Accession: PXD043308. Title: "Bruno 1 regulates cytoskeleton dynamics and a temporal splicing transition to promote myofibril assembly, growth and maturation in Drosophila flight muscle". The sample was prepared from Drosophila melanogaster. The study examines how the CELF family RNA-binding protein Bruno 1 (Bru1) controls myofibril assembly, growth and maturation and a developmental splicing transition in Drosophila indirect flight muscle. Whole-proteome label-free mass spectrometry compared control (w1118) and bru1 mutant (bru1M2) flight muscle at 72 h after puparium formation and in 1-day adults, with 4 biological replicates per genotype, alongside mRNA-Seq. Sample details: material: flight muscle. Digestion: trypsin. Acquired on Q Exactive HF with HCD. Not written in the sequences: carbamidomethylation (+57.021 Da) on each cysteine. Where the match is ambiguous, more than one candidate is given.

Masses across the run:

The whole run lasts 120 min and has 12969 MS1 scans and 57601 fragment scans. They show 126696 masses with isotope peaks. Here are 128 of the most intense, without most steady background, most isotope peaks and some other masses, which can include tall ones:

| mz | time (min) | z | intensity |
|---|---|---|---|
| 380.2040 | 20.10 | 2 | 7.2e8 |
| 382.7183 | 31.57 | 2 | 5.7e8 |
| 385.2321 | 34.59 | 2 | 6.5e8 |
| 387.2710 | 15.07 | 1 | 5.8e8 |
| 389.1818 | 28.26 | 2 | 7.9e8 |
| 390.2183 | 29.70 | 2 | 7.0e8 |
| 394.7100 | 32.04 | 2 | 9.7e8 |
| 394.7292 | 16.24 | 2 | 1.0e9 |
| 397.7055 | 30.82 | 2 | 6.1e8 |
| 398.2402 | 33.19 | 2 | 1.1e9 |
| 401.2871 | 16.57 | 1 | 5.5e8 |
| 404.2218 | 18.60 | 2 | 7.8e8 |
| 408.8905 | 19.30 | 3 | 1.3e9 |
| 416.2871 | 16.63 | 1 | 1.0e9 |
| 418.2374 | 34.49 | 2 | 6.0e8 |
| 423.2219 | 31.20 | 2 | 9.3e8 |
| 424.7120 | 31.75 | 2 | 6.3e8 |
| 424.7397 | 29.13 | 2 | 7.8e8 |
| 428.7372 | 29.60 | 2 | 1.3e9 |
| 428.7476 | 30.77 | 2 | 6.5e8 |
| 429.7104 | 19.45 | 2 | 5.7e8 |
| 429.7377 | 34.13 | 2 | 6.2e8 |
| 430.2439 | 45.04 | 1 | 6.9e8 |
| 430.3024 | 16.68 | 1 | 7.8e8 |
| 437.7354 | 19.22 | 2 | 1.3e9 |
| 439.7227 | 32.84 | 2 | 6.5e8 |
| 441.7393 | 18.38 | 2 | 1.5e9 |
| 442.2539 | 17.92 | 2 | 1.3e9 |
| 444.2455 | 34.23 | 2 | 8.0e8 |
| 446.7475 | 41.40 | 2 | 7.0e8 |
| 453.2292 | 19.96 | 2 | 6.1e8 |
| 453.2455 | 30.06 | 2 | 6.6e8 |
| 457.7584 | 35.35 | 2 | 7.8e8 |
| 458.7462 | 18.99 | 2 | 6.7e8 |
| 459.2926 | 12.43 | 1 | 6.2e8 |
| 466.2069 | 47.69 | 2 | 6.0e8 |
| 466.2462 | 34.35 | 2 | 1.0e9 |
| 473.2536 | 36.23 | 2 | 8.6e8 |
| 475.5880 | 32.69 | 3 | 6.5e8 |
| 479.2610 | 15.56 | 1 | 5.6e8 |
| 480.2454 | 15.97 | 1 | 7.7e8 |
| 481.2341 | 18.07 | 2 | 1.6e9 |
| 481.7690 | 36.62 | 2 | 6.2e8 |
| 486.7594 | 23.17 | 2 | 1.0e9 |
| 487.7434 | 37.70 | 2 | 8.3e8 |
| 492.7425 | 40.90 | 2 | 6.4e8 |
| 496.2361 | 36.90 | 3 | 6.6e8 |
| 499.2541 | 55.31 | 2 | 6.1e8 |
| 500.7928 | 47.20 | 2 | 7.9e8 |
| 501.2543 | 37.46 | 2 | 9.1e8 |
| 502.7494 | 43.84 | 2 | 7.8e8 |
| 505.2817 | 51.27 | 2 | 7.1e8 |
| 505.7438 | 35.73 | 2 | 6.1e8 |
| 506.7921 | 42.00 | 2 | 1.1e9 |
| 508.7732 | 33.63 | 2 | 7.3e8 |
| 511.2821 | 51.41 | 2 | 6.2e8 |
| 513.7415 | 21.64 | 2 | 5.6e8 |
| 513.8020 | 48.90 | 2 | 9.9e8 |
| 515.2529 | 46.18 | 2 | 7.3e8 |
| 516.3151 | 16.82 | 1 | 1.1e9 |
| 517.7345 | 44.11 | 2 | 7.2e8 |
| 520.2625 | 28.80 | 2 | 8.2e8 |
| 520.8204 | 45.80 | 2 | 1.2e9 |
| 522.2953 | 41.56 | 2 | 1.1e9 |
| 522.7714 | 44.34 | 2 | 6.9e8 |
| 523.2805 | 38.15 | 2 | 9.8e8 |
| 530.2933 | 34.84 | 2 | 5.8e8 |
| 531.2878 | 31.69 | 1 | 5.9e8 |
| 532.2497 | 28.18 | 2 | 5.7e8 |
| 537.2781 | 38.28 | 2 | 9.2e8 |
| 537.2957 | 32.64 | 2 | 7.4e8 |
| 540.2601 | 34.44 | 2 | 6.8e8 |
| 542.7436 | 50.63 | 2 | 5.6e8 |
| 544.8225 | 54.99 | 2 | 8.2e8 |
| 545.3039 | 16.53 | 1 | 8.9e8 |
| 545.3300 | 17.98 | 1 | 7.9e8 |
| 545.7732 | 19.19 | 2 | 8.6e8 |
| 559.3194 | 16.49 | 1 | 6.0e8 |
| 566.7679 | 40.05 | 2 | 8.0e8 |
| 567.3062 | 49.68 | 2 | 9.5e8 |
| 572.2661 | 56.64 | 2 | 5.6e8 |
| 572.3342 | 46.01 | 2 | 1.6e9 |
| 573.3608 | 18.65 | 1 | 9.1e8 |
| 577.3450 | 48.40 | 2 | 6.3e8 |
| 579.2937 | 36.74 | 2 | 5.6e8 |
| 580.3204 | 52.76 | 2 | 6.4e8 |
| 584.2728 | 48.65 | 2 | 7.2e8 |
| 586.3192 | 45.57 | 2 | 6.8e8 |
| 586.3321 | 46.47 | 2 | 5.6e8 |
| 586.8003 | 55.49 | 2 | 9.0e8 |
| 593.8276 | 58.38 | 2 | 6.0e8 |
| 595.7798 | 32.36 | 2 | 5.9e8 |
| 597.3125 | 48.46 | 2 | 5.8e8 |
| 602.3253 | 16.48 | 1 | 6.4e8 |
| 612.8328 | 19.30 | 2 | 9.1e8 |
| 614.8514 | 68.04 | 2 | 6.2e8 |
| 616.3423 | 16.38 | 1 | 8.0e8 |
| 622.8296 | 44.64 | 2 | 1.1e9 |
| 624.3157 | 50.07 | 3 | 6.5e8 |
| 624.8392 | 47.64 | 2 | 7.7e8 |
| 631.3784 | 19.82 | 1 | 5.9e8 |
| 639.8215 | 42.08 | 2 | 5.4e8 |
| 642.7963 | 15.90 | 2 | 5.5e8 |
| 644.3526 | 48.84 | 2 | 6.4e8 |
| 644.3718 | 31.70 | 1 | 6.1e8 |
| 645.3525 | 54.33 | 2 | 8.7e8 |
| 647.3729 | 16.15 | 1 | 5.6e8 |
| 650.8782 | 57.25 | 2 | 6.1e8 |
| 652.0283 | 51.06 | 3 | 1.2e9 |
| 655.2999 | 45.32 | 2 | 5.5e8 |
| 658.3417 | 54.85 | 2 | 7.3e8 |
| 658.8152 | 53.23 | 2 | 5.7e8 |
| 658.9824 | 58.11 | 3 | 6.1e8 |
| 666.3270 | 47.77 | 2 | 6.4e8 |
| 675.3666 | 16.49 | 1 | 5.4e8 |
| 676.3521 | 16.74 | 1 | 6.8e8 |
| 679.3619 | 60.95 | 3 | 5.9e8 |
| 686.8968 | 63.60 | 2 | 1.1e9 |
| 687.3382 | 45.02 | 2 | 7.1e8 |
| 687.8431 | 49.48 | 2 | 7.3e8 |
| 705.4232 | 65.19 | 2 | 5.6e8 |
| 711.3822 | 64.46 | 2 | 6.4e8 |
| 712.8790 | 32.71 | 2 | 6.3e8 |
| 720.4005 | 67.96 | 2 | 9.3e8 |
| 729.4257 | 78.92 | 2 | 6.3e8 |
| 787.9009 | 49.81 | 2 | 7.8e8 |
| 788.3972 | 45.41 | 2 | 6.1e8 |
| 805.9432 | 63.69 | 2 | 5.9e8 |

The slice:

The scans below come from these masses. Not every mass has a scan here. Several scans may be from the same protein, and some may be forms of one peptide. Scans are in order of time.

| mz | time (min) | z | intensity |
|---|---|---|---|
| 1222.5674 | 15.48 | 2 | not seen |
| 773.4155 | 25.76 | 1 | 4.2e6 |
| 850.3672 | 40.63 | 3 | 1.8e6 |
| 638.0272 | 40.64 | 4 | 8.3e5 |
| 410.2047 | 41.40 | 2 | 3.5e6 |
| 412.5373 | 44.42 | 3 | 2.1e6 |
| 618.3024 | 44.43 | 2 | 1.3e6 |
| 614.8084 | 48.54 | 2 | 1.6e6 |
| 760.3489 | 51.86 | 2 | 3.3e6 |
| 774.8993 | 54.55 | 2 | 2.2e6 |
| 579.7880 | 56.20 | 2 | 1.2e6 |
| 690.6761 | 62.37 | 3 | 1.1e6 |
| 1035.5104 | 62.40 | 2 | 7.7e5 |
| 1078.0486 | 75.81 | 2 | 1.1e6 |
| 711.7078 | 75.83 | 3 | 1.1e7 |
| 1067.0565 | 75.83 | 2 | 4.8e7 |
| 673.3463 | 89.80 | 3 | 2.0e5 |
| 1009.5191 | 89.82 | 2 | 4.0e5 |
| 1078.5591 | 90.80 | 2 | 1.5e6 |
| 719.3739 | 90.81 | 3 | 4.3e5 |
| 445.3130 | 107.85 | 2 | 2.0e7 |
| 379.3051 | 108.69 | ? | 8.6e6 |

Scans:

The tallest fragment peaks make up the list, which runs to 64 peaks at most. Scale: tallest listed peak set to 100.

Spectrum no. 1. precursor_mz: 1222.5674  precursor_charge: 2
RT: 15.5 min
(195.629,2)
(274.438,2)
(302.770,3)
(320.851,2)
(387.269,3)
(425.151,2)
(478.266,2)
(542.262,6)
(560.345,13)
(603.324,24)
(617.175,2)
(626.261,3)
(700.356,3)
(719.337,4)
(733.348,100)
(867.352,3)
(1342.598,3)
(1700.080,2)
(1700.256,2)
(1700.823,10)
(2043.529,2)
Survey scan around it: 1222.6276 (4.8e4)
Peak labels: nothing assigned
Match: none found

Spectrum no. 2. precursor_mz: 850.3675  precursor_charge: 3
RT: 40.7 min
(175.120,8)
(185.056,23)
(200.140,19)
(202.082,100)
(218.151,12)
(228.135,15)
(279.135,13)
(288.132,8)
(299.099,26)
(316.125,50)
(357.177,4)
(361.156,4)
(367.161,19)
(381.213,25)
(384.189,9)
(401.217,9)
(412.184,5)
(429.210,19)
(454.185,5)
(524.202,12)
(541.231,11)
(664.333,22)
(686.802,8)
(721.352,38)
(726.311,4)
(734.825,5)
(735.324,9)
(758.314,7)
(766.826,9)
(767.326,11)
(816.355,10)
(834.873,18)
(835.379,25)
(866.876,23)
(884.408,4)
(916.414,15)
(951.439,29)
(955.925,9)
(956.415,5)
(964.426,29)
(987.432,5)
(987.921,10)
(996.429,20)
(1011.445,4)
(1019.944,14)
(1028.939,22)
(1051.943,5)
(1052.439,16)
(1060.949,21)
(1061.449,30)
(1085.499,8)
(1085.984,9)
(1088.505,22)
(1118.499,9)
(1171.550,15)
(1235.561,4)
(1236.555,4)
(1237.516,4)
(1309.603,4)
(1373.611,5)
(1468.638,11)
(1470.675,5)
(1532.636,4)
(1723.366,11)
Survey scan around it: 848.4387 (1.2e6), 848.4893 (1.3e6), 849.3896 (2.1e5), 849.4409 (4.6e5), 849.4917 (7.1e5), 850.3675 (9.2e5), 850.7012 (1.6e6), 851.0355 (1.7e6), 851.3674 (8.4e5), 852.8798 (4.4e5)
Peak labels: y2 +AK 218.151 | y3 +Y 381.213 | y6 +PGE 664.333 | y7 +G 721.352 | y9 +TE 951.439 | y10 +H 1088.505 | y12^2 +HM[+15.9949] 686.802 | y13 +C 1532.636 | y13^2 766.826 | y14^2 +V 816.355 | y15^2 +T 866.876 | y16^2 +V 916.414 | y17^2 +C 996.429 | y18^2 +E 1060.949 | b2 +SN 202.082 | b3 +N 316.125 | b4 +L 429.210 | y2-18 200.140 | y11-64 1171.550 | y13-64 1468.638 | y13-64^2 734.825 | y13-17^2 758.314 | y15-64^2 834.873 | y16-64^2 884.408 | y17-64^2 964.426 | y17-18^2 987.432 | y17-17^2 987.921 | y18-18^2 1051.943 | y18-17^2 1052.439 | b2-17 185.056 | b3-17 299.099 | b4-17 412.184 | b5-17 541.231 | a3 288.132 | a4 401.217 | int. NL 228.135 | int. NLE 357.177 | int. CVT 361.156 | y13^2 13C 767.326 | y15-64^2 13C 835.379 | y18^2 13C 1061.449
Match: SNNLECVTVCHM[+15.9949]HTEGPGEYAK (almost certain)
From: GM14349p (anon-WO0153538.36, Q9VAC1)

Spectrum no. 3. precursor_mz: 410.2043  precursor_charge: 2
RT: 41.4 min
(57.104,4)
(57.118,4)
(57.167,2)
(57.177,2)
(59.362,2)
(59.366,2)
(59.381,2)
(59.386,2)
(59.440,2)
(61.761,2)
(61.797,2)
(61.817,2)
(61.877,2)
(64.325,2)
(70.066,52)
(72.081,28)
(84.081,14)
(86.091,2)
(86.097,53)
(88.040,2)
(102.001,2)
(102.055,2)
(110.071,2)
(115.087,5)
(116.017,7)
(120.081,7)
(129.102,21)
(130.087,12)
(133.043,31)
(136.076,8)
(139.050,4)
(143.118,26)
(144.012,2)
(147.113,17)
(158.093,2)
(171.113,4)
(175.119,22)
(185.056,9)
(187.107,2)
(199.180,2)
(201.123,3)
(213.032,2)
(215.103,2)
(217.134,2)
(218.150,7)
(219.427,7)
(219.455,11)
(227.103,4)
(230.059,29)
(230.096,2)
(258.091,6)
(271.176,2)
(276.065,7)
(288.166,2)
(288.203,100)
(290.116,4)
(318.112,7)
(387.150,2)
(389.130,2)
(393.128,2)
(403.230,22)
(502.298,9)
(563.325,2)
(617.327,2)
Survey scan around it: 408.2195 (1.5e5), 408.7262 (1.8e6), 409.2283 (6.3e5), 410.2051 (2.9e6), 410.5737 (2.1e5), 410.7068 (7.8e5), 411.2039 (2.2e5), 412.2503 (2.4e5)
Peak labels: y1 +R 175.119 | y3 +EV 403.230 | y4 +V 502.298 | y5 +D 617.327 | b3 +MAD 318.112 | y1-17 158.093 | a3 290.116 | V immonium 72.081 | D immonium 88.040 | E immonium 102.055
Match: MADVEVR (more likely than not)
From: H/ACA ribonucleoprotein complex subunit 4 (Nop60B, O44081), if the peptide is right

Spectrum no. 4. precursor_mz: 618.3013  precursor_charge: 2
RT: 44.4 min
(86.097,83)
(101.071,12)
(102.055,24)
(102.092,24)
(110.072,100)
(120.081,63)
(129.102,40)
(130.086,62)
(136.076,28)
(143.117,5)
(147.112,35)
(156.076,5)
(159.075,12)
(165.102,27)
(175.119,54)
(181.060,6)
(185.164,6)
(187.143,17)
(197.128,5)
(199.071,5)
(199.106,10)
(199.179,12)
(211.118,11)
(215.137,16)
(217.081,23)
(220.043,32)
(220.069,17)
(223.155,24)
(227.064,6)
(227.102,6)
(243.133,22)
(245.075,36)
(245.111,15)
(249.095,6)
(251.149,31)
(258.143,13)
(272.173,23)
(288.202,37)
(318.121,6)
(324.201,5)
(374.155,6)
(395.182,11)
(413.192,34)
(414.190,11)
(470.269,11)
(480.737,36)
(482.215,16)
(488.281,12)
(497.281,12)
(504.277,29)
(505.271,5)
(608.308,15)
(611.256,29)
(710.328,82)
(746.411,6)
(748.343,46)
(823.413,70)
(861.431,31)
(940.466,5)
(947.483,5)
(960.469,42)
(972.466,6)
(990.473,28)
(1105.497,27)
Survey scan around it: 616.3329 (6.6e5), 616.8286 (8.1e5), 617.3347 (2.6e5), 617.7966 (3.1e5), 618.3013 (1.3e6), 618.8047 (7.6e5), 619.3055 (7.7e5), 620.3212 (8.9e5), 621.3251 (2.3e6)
Peak labels: y1 +R 175.119 | y3 +FC 482.215 | y4 +E 611.256 | y5 +V 710.328 | y6 +L 823.413 | y7 +H 960.469 | y7^2 480.737 | b3 +FQH 413.192 | y2-17 318.121 | b3-18 395.182 | int. HL-28 223.155 | int. HL 251.149 | L/I immonium 86.097 | Q immonium 101.071 | E immonium 102.055 | H immonium 110.072 | F immonium 120.081
Match: FQHLVEFCR (almost certain)
From: LD33138p (Mtx2, Q9VW58)

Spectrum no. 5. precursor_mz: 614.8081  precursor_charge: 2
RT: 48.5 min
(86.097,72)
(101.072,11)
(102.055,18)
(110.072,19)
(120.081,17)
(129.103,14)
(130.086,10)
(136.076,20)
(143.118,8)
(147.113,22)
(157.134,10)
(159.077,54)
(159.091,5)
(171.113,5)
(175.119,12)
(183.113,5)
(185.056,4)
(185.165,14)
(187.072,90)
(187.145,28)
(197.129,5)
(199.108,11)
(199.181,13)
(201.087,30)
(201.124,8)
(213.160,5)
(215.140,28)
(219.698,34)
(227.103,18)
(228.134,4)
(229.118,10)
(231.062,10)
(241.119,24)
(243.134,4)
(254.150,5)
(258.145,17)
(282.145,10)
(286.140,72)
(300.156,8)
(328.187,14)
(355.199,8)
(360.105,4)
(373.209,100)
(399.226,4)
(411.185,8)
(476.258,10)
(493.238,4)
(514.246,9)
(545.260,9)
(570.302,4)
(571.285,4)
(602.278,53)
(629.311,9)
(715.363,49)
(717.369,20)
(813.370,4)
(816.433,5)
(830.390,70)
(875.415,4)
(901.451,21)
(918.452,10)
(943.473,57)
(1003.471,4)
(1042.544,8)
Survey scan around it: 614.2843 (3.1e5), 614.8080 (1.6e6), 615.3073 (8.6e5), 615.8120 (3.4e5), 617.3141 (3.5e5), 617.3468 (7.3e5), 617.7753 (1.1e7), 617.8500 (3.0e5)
Peak labels: y1 +K 147.113 | y3 +PE 373.209 | y5 +GD 545.260 | y6 +G 602.278 | y7 +L 715.363 | y8 +D 830.390 | y9 +L 943.473 | y10 +V 1042.544 | b2 +DA 187.072 | b3 +V 286.140 | b4 +L 399.226 | b5 +D 514.246 | y1-18 129.103 | y1-17 130.086 | y3-18 355.199 | y8-17 813.370 | a2 159.077 | a3 258.145 | int. AV-28 143.118 | int. AV 171.113 | int. VL-28 185.165 | int. PE-28 199.108 | int. LD-28 201.124 | int. VL 213.160 | int. PE 227.103 | int. LGG 228.134 | int. LD 229.118 | int. VLD 328.187 | L/I immonium 86.097 | E immonium 102.055
Match: DAVLDLGGDPEK (almost certain)
From: Cytoplasmic aconitate hydratase (C7LA95)

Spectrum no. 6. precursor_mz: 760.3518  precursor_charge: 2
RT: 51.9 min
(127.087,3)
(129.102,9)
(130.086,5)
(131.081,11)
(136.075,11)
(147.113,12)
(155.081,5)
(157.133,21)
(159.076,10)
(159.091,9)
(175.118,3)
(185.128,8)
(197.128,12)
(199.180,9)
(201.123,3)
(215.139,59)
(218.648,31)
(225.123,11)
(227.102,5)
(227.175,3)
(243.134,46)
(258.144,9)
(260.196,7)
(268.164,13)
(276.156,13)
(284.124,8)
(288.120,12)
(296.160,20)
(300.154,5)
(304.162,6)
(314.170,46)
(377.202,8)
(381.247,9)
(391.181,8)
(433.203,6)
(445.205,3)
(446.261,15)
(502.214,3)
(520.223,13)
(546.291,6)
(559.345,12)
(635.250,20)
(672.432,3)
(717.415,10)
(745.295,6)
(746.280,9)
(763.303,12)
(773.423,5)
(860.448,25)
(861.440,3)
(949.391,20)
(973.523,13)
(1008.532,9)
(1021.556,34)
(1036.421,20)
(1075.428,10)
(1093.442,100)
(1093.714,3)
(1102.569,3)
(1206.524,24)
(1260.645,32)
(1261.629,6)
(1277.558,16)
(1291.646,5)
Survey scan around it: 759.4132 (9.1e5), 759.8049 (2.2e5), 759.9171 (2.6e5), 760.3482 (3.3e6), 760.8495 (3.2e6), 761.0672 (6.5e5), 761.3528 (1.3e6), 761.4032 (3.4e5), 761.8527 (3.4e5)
Peak labels: y1 +K 147.113 | y2 +E 276.156 | y3 +D 391.181 | y4 +E 520.223 | y5 +D 635.250 | y6 +Q 763.303 | y7 +W 949.391 | y8 +S 1036.421 | y9 +G 1093.442 | y10 +I 1206.524 | y11 +A 1277.558 | b2 +EL 243.134 | b3 +A 314.170 | y1-18 129.102 | y1-17 130.086 | y2-18 258.144 | y4-18 502.214 | y6-18 745.295 | y6-17 746.280 | y9-18 1075.428 | b2-18 225.123 | b3-18 296.160 | a2 215.139 | int. LA-28 157.133 | int. LA 185.128 | W immonium 159.091
Match: ELAIGSWQDEDEK (almost certain)
From: LD33138p (Mtx2, Q9VW58)

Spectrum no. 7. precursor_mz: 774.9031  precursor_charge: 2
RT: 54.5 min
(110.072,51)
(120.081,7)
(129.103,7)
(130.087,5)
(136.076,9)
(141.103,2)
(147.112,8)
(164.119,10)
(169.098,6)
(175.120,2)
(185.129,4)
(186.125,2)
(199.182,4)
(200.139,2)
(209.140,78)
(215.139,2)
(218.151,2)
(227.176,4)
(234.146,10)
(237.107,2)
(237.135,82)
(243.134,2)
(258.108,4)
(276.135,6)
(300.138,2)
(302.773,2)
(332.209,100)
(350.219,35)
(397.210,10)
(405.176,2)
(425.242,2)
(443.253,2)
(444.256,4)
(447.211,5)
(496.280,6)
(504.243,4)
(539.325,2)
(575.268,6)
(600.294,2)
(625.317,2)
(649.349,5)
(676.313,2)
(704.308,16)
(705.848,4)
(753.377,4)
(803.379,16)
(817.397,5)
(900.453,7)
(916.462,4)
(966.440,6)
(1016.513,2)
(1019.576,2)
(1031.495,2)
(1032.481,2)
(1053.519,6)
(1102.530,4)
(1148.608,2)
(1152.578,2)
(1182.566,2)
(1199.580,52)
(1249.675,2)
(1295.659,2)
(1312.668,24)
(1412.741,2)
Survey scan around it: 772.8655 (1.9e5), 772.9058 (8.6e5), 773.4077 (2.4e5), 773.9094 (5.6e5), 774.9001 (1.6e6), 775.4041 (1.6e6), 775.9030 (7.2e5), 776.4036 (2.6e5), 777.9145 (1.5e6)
Peak labels: y1 +K 147.112 | y2 +S 234.146 | y3 +Y 397.210 | y4 +V 496.280 | y5 +E 625.317 | y6 +Q 753.377 | y7 +F 900.453 | y8 +M 1031.495 | y9 +A 1102.530 | y10 +P 1199.580 | y10^2 600.294 | y11 +I 1312.668 | b2 +HV 237.135 | b3 +I 350.219 | b6 +PAM 649.349 | b9 +FQE 1053.519 | b10 +V 1152.578 | y1-18 129.103 | y1-17 130.087 | y10-17 1182.566 | y11-17 1295.659 | b3-18 332.209 | a2 209.140 | int. PA-28 141.103 | int. PA 169.098 | int. QE 258.108 | int. FQ 276.135 | int. PAM 300.138 | int. FQE 405.176 | int. FQEV 504.243 | int. PAMFQ 575.268 | int. PAMFQE 704.308 | H immonium 110.072 | F immonium 120.081 | Y immonium 136.076
Match: HVIPAMFQEVYSK (highly likely)
From: Cytoplasmic aconitate hydratase (C7LA95)

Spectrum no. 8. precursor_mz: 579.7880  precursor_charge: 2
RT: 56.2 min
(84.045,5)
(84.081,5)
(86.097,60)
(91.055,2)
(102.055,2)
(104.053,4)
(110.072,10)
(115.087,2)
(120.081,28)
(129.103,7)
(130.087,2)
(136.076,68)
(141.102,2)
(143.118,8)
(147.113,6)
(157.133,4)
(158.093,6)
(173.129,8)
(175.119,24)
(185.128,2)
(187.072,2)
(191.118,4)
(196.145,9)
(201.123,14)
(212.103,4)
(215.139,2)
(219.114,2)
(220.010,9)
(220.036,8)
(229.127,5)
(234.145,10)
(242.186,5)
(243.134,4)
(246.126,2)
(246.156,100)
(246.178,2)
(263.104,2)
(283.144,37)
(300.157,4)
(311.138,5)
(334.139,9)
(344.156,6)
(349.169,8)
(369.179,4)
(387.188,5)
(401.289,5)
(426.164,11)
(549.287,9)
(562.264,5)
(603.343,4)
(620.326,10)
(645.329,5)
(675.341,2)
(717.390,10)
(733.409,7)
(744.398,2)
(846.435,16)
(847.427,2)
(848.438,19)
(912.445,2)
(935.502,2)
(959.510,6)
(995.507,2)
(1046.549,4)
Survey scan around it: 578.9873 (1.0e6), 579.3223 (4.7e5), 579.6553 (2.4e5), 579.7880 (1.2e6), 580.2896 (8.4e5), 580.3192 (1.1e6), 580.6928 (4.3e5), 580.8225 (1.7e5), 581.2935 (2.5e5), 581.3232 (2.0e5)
Peak labels: y1 +K 147.113 | y2 +S 234.145 | y3 +D 349.169 | y5 +SI 549.287 | y6 +A 620.326 | y7 +L 733.409 | y8 +D 848.438 | y9 +F 995.507 | b2 +YF 311.138 | b3 +D 426.164 | y1-18 129.103 | y1-17 130.087 | a2 283.144 | int. LA-28 157.133 | int. LA 185.128 | int. FD 263.104 | int. DLA 300.157 | int. DLAS 387.188 | K-17 immonium 84.081 | L/I immonium 86.097 | F immonium 120.081 | Y immonium 136.076
Match: YFDLASIDSK (almost certain)
From: Cytoplasmic aconitate hydratase (C7LA95)
Probably mixed in: LSIENSDLLR (2+), giving y1 175.119 | b2 201.123 | y3 401.289 | y5 603.343 | y6 717.390 | y7 846.435 | y8 959.510 | y9 1046.549

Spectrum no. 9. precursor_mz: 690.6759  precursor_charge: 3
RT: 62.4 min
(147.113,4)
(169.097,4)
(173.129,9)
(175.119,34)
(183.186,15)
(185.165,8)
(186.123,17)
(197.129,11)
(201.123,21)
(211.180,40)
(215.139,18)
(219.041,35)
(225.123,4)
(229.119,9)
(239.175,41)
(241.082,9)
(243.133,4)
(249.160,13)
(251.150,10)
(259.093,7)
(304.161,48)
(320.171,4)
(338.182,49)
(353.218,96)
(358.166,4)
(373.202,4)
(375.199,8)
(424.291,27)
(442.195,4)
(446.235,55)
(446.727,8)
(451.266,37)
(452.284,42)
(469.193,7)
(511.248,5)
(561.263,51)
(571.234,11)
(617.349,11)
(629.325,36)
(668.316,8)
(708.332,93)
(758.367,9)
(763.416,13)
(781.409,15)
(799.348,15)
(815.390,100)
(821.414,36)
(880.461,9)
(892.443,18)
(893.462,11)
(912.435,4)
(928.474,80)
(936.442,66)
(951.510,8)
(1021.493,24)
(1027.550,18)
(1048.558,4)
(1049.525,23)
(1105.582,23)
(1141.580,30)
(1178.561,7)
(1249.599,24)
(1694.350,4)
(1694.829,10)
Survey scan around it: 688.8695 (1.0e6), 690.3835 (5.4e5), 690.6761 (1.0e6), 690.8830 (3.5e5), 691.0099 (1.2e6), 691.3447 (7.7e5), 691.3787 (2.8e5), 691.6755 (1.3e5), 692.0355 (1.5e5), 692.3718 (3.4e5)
Peak labels: y1 +R 175.119 | y2 +E 304.161 | y3 +A 375.199 | y4 +A 446.235 | y5 +D 561.263 | y6 +F 708.332 | y7 +I 821.414 | y8 +D 936.442 | y9 +L 1049.525 | y10 +E 1178.561 | b2 +TV 201.123 | b3 +H 338.182 | b4 +I 451.266 | b8 892.443 | b8^2 446.727 | b9 +E 1021.493 | b9^2 511.248 | b11 +LD 1249.599 | b3-18 320.171 | b7-18^2 373.202 | a2 173.129 | int. EL-28 215.139 | int. EL-18 225.123 | int. LD 229.119 | int. EE-18 241.082 | int. EL 243.133 | int. HI 251.150 | int. EE 259.093 | int. PSQE 442.195 | int. PSQEE 571.234
Match: TVHIPSQEELDIFDAAER (almost certain)
From: Cytoplasmic aconitate hydratase (C7LA95)
Probably mixed in: YLGPAVLMQAYR (2+), giving y5 668.316 | y8 951.510 | y9 1048.558 | y10 1105.582

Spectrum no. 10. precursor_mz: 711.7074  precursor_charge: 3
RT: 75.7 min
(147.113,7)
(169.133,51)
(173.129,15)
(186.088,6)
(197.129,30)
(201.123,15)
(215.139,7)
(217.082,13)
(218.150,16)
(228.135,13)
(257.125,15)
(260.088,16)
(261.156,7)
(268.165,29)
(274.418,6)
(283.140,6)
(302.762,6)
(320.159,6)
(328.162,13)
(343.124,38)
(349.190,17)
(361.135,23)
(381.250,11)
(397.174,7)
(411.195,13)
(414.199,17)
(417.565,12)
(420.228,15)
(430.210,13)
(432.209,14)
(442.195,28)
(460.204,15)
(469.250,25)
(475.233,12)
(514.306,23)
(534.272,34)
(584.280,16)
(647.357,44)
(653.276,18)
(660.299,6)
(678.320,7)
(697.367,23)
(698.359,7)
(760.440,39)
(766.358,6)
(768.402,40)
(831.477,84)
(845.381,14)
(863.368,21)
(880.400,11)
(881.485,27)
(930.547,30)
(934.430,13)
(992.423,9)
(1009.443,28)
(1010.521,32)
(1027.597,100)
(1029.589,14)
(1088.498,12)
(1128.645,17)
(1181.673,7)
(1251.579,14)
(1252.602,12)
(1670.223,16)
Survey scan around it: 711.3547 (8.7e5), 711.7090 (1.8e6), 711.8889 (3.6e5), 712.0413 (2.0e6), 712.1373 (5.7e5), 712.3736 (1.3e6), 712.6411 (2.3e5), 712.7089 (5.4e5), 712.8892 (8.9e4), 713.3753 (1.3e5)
Peak labels: y1 +K 147.113 | y2 +A 218.150 | y3 +M 349.190 | y4 +A 420.228 | y5 +N 534.272 | y6 +L 647.357 | y7 +L 760.440 | y8 +A 831.477 | y9 +V 930.547 | y10 +P 1027.597 | y10^2 514.306 | y11 +T 1128.645 | b3 +SGD 260.088 | b4 +T 361.135 | b5 +V 460.204 | b11 934.430 | y2-17 201.123 | y12-18 1181.673 | b4-18 343.124 | b5-18 442.195 | b7-18 660.299 | b10-18 845.381 | b13-18 1088.498 | a5 432.209 | int. PV-28 169.133 | int. NA 186.088 | int. PV 197.129 | int. DT 217.082 | int. LN 228.135 | int. AGGA 257.125 | int. PVA 268.165 | int. PVAL 381.250 | int. LNAM 430.210
Match: SGDTVFAGGAAATPVALLNAMAK (almost certain)
From: GM14349p (anon-WO0153538.36, Q9VAC1)

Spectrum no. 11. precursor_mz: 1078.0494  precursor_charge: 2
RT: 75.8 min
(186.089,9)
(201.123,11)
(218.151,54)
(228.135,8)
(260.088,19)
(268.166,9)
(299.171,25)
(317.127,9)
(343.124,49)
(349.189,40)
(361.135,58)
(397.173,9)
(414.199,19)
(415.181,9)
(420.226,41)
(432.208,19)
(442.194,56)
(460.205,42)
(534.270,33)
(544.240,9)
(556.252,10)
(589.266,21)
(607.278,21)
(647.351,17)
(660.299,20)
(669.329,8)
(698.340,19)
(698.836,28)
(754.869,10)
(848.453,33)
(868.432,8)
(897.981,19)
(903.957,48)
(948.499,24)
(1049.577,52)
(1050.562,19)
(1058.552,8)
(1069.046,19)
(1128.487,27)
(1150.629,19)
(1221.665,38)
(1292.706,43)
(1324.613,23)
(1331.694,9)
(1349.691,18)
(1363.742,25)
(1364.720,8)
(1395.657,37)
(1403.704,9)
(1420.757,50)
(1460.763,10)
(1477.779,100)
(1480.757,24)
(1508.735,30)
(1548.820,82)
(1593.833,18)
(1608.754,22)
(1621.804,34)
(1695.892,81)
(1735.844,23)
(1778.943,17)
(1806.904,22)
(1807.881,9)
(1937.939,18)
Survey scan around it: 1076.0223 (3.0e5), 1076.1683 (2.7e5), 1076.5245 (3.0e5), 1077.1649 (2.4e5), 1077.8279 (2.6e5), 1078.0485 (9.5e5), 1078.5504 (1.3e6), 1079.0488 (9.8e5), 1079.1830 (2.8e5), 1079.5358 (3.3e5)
Peak labels: nothing assigned
Match: unassigned

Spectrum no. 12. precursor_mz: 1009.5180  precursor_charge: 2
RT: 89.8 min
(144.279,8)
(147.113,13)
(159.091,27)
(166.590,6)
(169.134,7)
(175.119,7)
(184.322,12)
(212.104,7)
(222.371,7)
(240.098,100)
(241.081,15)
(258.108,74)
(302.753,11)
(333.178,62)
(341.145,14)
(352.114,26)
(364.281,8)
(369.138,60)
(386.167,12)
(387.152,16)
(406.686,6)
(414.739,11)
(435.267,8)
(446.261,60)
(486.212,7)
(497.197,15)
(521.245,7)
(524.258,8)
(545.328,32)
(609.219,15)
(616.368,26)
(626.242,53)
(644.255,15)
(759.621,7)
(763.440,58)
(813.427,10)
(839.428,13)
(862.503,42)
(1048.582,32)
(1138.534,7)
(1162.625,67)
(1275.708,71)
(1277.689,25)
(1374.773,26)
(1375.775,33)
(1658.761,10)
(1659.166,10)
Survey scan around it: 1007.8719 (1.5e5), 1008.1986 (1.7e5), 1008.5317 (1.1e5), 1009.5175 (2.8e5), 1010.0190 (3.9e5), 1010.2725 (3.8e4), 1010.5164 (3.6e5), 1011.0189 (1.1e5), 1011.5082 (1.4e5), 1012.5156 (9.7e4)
Peak labels: y1 +K 147.113 | y3 +GE 333.178 | y4 +I 446.261 | y5 +V 545.328 | y6 +A 616.368 | y7 +F 763.440 | y8 +V 862.503 | y9 +W 1048.582 | y10 +N 1162.625 | y11 +L 1275.708 | y12 +V 1374.773 | b2 +EQ 258.108 | b3 +E 387.152 | b5 +QE 644.255 | b2-18 240.098 | b2-17 241.081 | b3-18 369.138 | b4-18 497.197 | b5-18 626.242 | int. QEQ 386.167 | W immonium 159.091 | y12 13C 1375.775
Match: EQEQEVLNWVFAVIGEK (almost certain)
From: GH21596p (Dmel\CG5023, Q9I7J0)

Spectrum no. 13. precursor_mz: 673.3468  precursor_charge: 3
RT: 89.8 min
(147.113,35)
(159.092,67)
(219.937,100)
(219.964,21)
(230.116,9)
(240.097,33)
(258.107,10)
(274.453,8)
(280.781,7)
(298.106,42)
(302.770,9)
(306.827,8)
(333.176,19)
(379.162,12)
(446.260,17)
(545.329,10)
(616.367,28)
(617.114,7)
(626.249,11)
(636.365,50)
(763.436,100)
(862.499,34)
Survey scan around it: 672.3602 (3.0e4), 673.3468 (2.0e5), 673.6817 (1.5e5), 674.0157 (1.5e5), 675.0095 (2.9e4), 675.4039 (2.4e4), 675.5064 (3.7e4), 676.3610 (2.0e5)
The same neutral mass as scan 12, in a different charge state and at about the same time. Recurring here: scan 12's b2, y1, y3, y4, y5, y6, y7 and y8.
Peak labels: y1 +K 147.113 | y3 +GE 333.176 | y4 +I 446.260 | y5 +V 545.329 | y6 +A 616.367 | y7 +F 763.436 | y8 +V 862.499 | b2 +EQ 258.107 | b2-18 240.097 | b5-18 626.249 | a2 230.116 | W immonium 159.092
Match: EQEQEVLNWVFAVIGEK (almost certain)
From: GH21596p (Dmel\CG5023, Q9I7J0)

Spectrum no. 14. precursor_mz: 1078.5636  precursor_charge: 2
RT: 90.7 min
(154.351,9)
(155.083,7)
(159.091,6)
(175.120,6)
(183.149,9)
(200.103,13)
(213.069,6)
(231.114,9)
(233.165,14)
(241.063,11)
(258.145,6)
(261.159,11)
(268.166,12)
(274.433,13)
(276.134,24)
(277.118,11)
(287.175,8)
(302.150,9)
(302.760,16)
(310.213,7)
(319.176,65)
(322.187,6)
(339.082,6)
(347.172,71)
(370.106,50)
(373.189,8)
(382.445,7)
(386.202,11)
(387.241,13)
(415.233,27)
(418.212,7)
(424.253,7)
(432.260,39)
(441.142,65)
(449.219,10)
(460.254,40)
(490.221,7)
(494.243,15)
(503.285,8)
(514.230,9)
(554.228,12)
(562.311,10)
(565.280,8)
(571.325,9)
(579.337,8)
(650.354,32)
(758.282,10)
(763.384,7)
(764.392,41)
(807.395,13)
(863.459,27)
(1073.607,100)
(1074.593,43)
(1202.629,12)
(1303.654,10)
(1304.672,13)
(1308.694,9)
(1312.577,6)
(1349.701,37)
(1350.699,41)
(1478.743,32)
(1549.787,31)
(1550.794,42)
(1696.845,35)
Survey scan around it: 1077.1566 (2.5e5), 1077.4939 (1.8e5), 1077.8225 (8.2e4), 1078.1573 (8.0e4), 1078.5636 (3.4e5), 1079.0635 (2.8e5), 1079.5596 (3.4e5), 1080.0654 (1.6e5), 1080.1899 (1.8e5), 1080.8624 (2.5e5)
Peak labels: y4 503.285 | y5 +F 650.354 | y6 +N 764.392 | y7 +V 863.459 | y9 +PI 1073.607 | y10 +E 1202.629 | y11 +F 1349.701 | y12 +E 1478.743 | y13 +A 1549.787 | y14 +F 1696.845 | b3 +AGA 200.103 | b4 +F 347.172 | b5 +I 460.254 | b8 +FAE 807.395 | y2-17 258.145 | y3-18 386.202 | a4 319.176 | a5 432.260 | int. FI-28 233.165 | int. FI 261.159 | int. GAF 276.134 | int. EF 277.118 | int. PIV 310.213 | int. PIVN 424.253 | int. PIVNF 571.325 | y11 13C 1350.699 | y13 13C 1550.794
Match: AGAFIFAEFEPIVNFVEQK (highly likely)
From: LD33138p (Mtx2, Q9VW58)

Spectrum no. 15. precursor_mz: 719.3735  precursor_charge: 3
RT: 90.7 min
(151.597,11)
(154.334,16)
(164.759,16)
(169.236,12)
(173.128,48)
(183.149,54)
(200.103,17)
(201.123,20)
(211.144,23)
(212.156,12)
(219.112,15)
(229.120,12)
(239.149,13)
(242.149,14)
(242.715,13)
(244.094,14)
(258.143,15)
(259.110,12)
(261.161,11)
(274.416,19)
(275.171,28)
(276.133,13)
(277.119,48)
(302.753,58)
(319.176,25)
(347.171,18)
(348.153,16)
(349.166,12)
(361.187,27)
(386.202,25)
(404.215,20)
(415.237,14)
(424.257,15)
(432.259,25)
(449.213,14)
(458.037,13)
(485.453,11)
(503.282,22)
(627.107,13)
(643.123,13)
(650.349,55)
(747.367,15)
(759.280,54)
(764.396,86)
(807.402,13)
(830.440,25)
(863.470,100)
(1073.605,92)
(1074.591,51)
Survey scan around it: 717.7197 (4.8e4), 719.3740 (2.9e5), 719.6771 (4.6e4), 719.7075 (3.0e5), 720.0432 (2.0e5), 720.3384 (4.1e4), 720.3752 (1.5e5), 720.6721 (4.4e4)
Same neutral mass as scan 14, at another charge and at about the same time. Recurring here: that scan's b3, b4, b8, y4, y5, y6, y7 and y9.
Peak labels: y2 +QK 275.171 | y3 +E 404.215 | y4 +V 503.282 | y5 +F 650.349 | y6 +N 764.396 | y7 +V 863.470 | y9 +PI 1073.605 | b3 +AGA 200.103 | b4 +F 347.171 | b8 807.402 | y2-17 258.143 | y3-18 386.202 | y6-17 747.367 | a4 319.176 | int. GAF 276.133 | int. FAE 348.153 | int. VNF 361.187 | int. PIVN 424.257
Match: AGAFIFAEFEPIVNFVEQK (almost certain)
From: LD33138p (Mtx2, Q9VW58)

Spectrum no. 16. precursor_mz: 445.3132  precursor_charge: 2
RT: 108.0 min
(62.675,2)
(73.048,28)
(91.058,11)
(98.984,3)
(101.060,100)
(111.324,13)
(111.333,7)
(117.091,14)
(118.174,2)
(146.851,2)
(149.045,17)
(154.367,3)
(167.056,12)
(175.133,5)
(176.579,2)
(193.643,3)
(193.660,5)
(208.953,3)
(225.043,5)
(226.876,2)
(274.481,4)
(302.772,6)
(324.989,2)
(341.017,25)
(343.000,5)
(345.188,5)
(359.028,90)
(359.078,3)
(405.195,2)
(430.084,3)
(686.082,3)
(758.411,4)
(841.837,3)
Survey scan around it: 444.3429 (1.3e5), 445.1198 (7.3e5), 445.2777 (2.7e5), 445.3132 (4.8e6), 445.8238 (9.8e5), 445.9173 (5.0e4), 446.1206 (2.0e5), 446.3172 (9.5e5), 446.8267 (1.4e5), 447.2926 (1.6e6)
Peak labels: nothing assigned
Match: none found

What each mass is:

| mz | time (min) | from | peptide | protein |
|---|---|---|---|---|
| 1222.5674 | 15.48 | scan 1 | not assigned | - |
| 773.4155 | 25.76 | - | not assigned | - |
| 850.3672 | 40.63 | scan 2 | SNNLECVTVCHM[+15.9949]HTEGPGEYAK | GM14349p (Q9VAC1) |
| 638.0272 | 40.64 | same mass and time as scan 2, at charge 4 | SNNLECVTVCHM[+15.9949]HTEGPGEYAK | GM14349p (Q9VAC1) |
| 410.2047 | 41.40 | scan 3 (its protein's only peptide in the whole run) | MADVEVR (uncertain) | Nop60B, if the peptide is right (rests on one peptide) |
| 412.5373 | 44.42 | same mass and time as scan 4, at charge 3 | FQHLVEFCR | Mtx2 |
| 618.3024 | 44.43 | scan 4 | FQHLVEFCR | Mtx2 |
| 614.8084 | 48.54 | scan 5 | DAVLDLGGDPEK | Cytoplasmic aconitate hydratase (C7LA95) |
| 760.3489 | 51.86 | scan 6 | ELAIGSWQDEDEK | Mtx2 |
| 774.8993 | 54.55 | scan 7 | HVIPAMFQEVYSK | Cytoplasmic aconitate hydratase (C7LA95) |
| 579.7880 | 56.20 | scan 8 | YFDLASIDSK | Cytoplasmic aconitate hydratase (C7LA95) |
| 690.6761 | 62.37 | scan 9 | TVHIPSQEELDIFDAAER | Cytoplasmic aconitate hydratase (C7LA95) |
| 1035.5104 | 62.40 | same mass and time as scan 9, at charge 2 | TVHIPSQEELDIFDAAER | Cytoplasmic aconitate hydratase (C7LA95) |
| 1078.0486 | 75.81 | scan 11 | not assigned | - |
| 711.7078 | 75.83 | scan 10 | SGDTVFAGGAAATPVALLNAMAK | GM14349p (Q9VAC1) |
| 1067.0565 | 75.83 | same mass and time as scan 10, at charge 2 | SGDTVFAGGAAATPVALLNAMAK | GM14349p (Q9VAC1) |
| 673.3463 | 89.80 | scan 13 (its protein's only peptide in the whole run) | EQEQEVLNWVFAVIGEK | GH21596p (Q9I7J0) (rests on one peptide) |
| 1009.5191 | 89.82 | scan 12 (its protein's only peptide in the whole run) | EQEQEVLNWVFAVIGEK | GH21596p (Q9I7J0) (rests on one peptide) |
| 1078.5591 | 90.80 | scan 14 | AGAFIFAEFEPIVNFVEQK | Mtx2 |
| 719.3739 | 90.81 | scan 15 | AGAFIFAEFEPIVNFVEQK | Mtx2 |
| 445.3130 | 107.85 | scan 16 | not assigned | - |
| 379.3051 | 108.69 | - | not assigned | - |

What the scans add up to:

- Scans 2 and 10: 2 peptides of GM14349p (anon-WO0153538.36, Q9VAC1). These scans cover residues 60-82 and 86-107 of its 477 residues.
- Scans 4, 6, 14 and 15: 3 peptides of LD33138p (Mtx2, Q9VW58). These scans cover residues 82-113 and 247-255 of its 269 residues.
- Scans 5, 7, 8 and 9: 4 peptides of Cytoplasmic aconitate hydratase (C7LA95). These scans cover residues 56-65, 139-150, 646-658 and 784-801 of its 932 residues.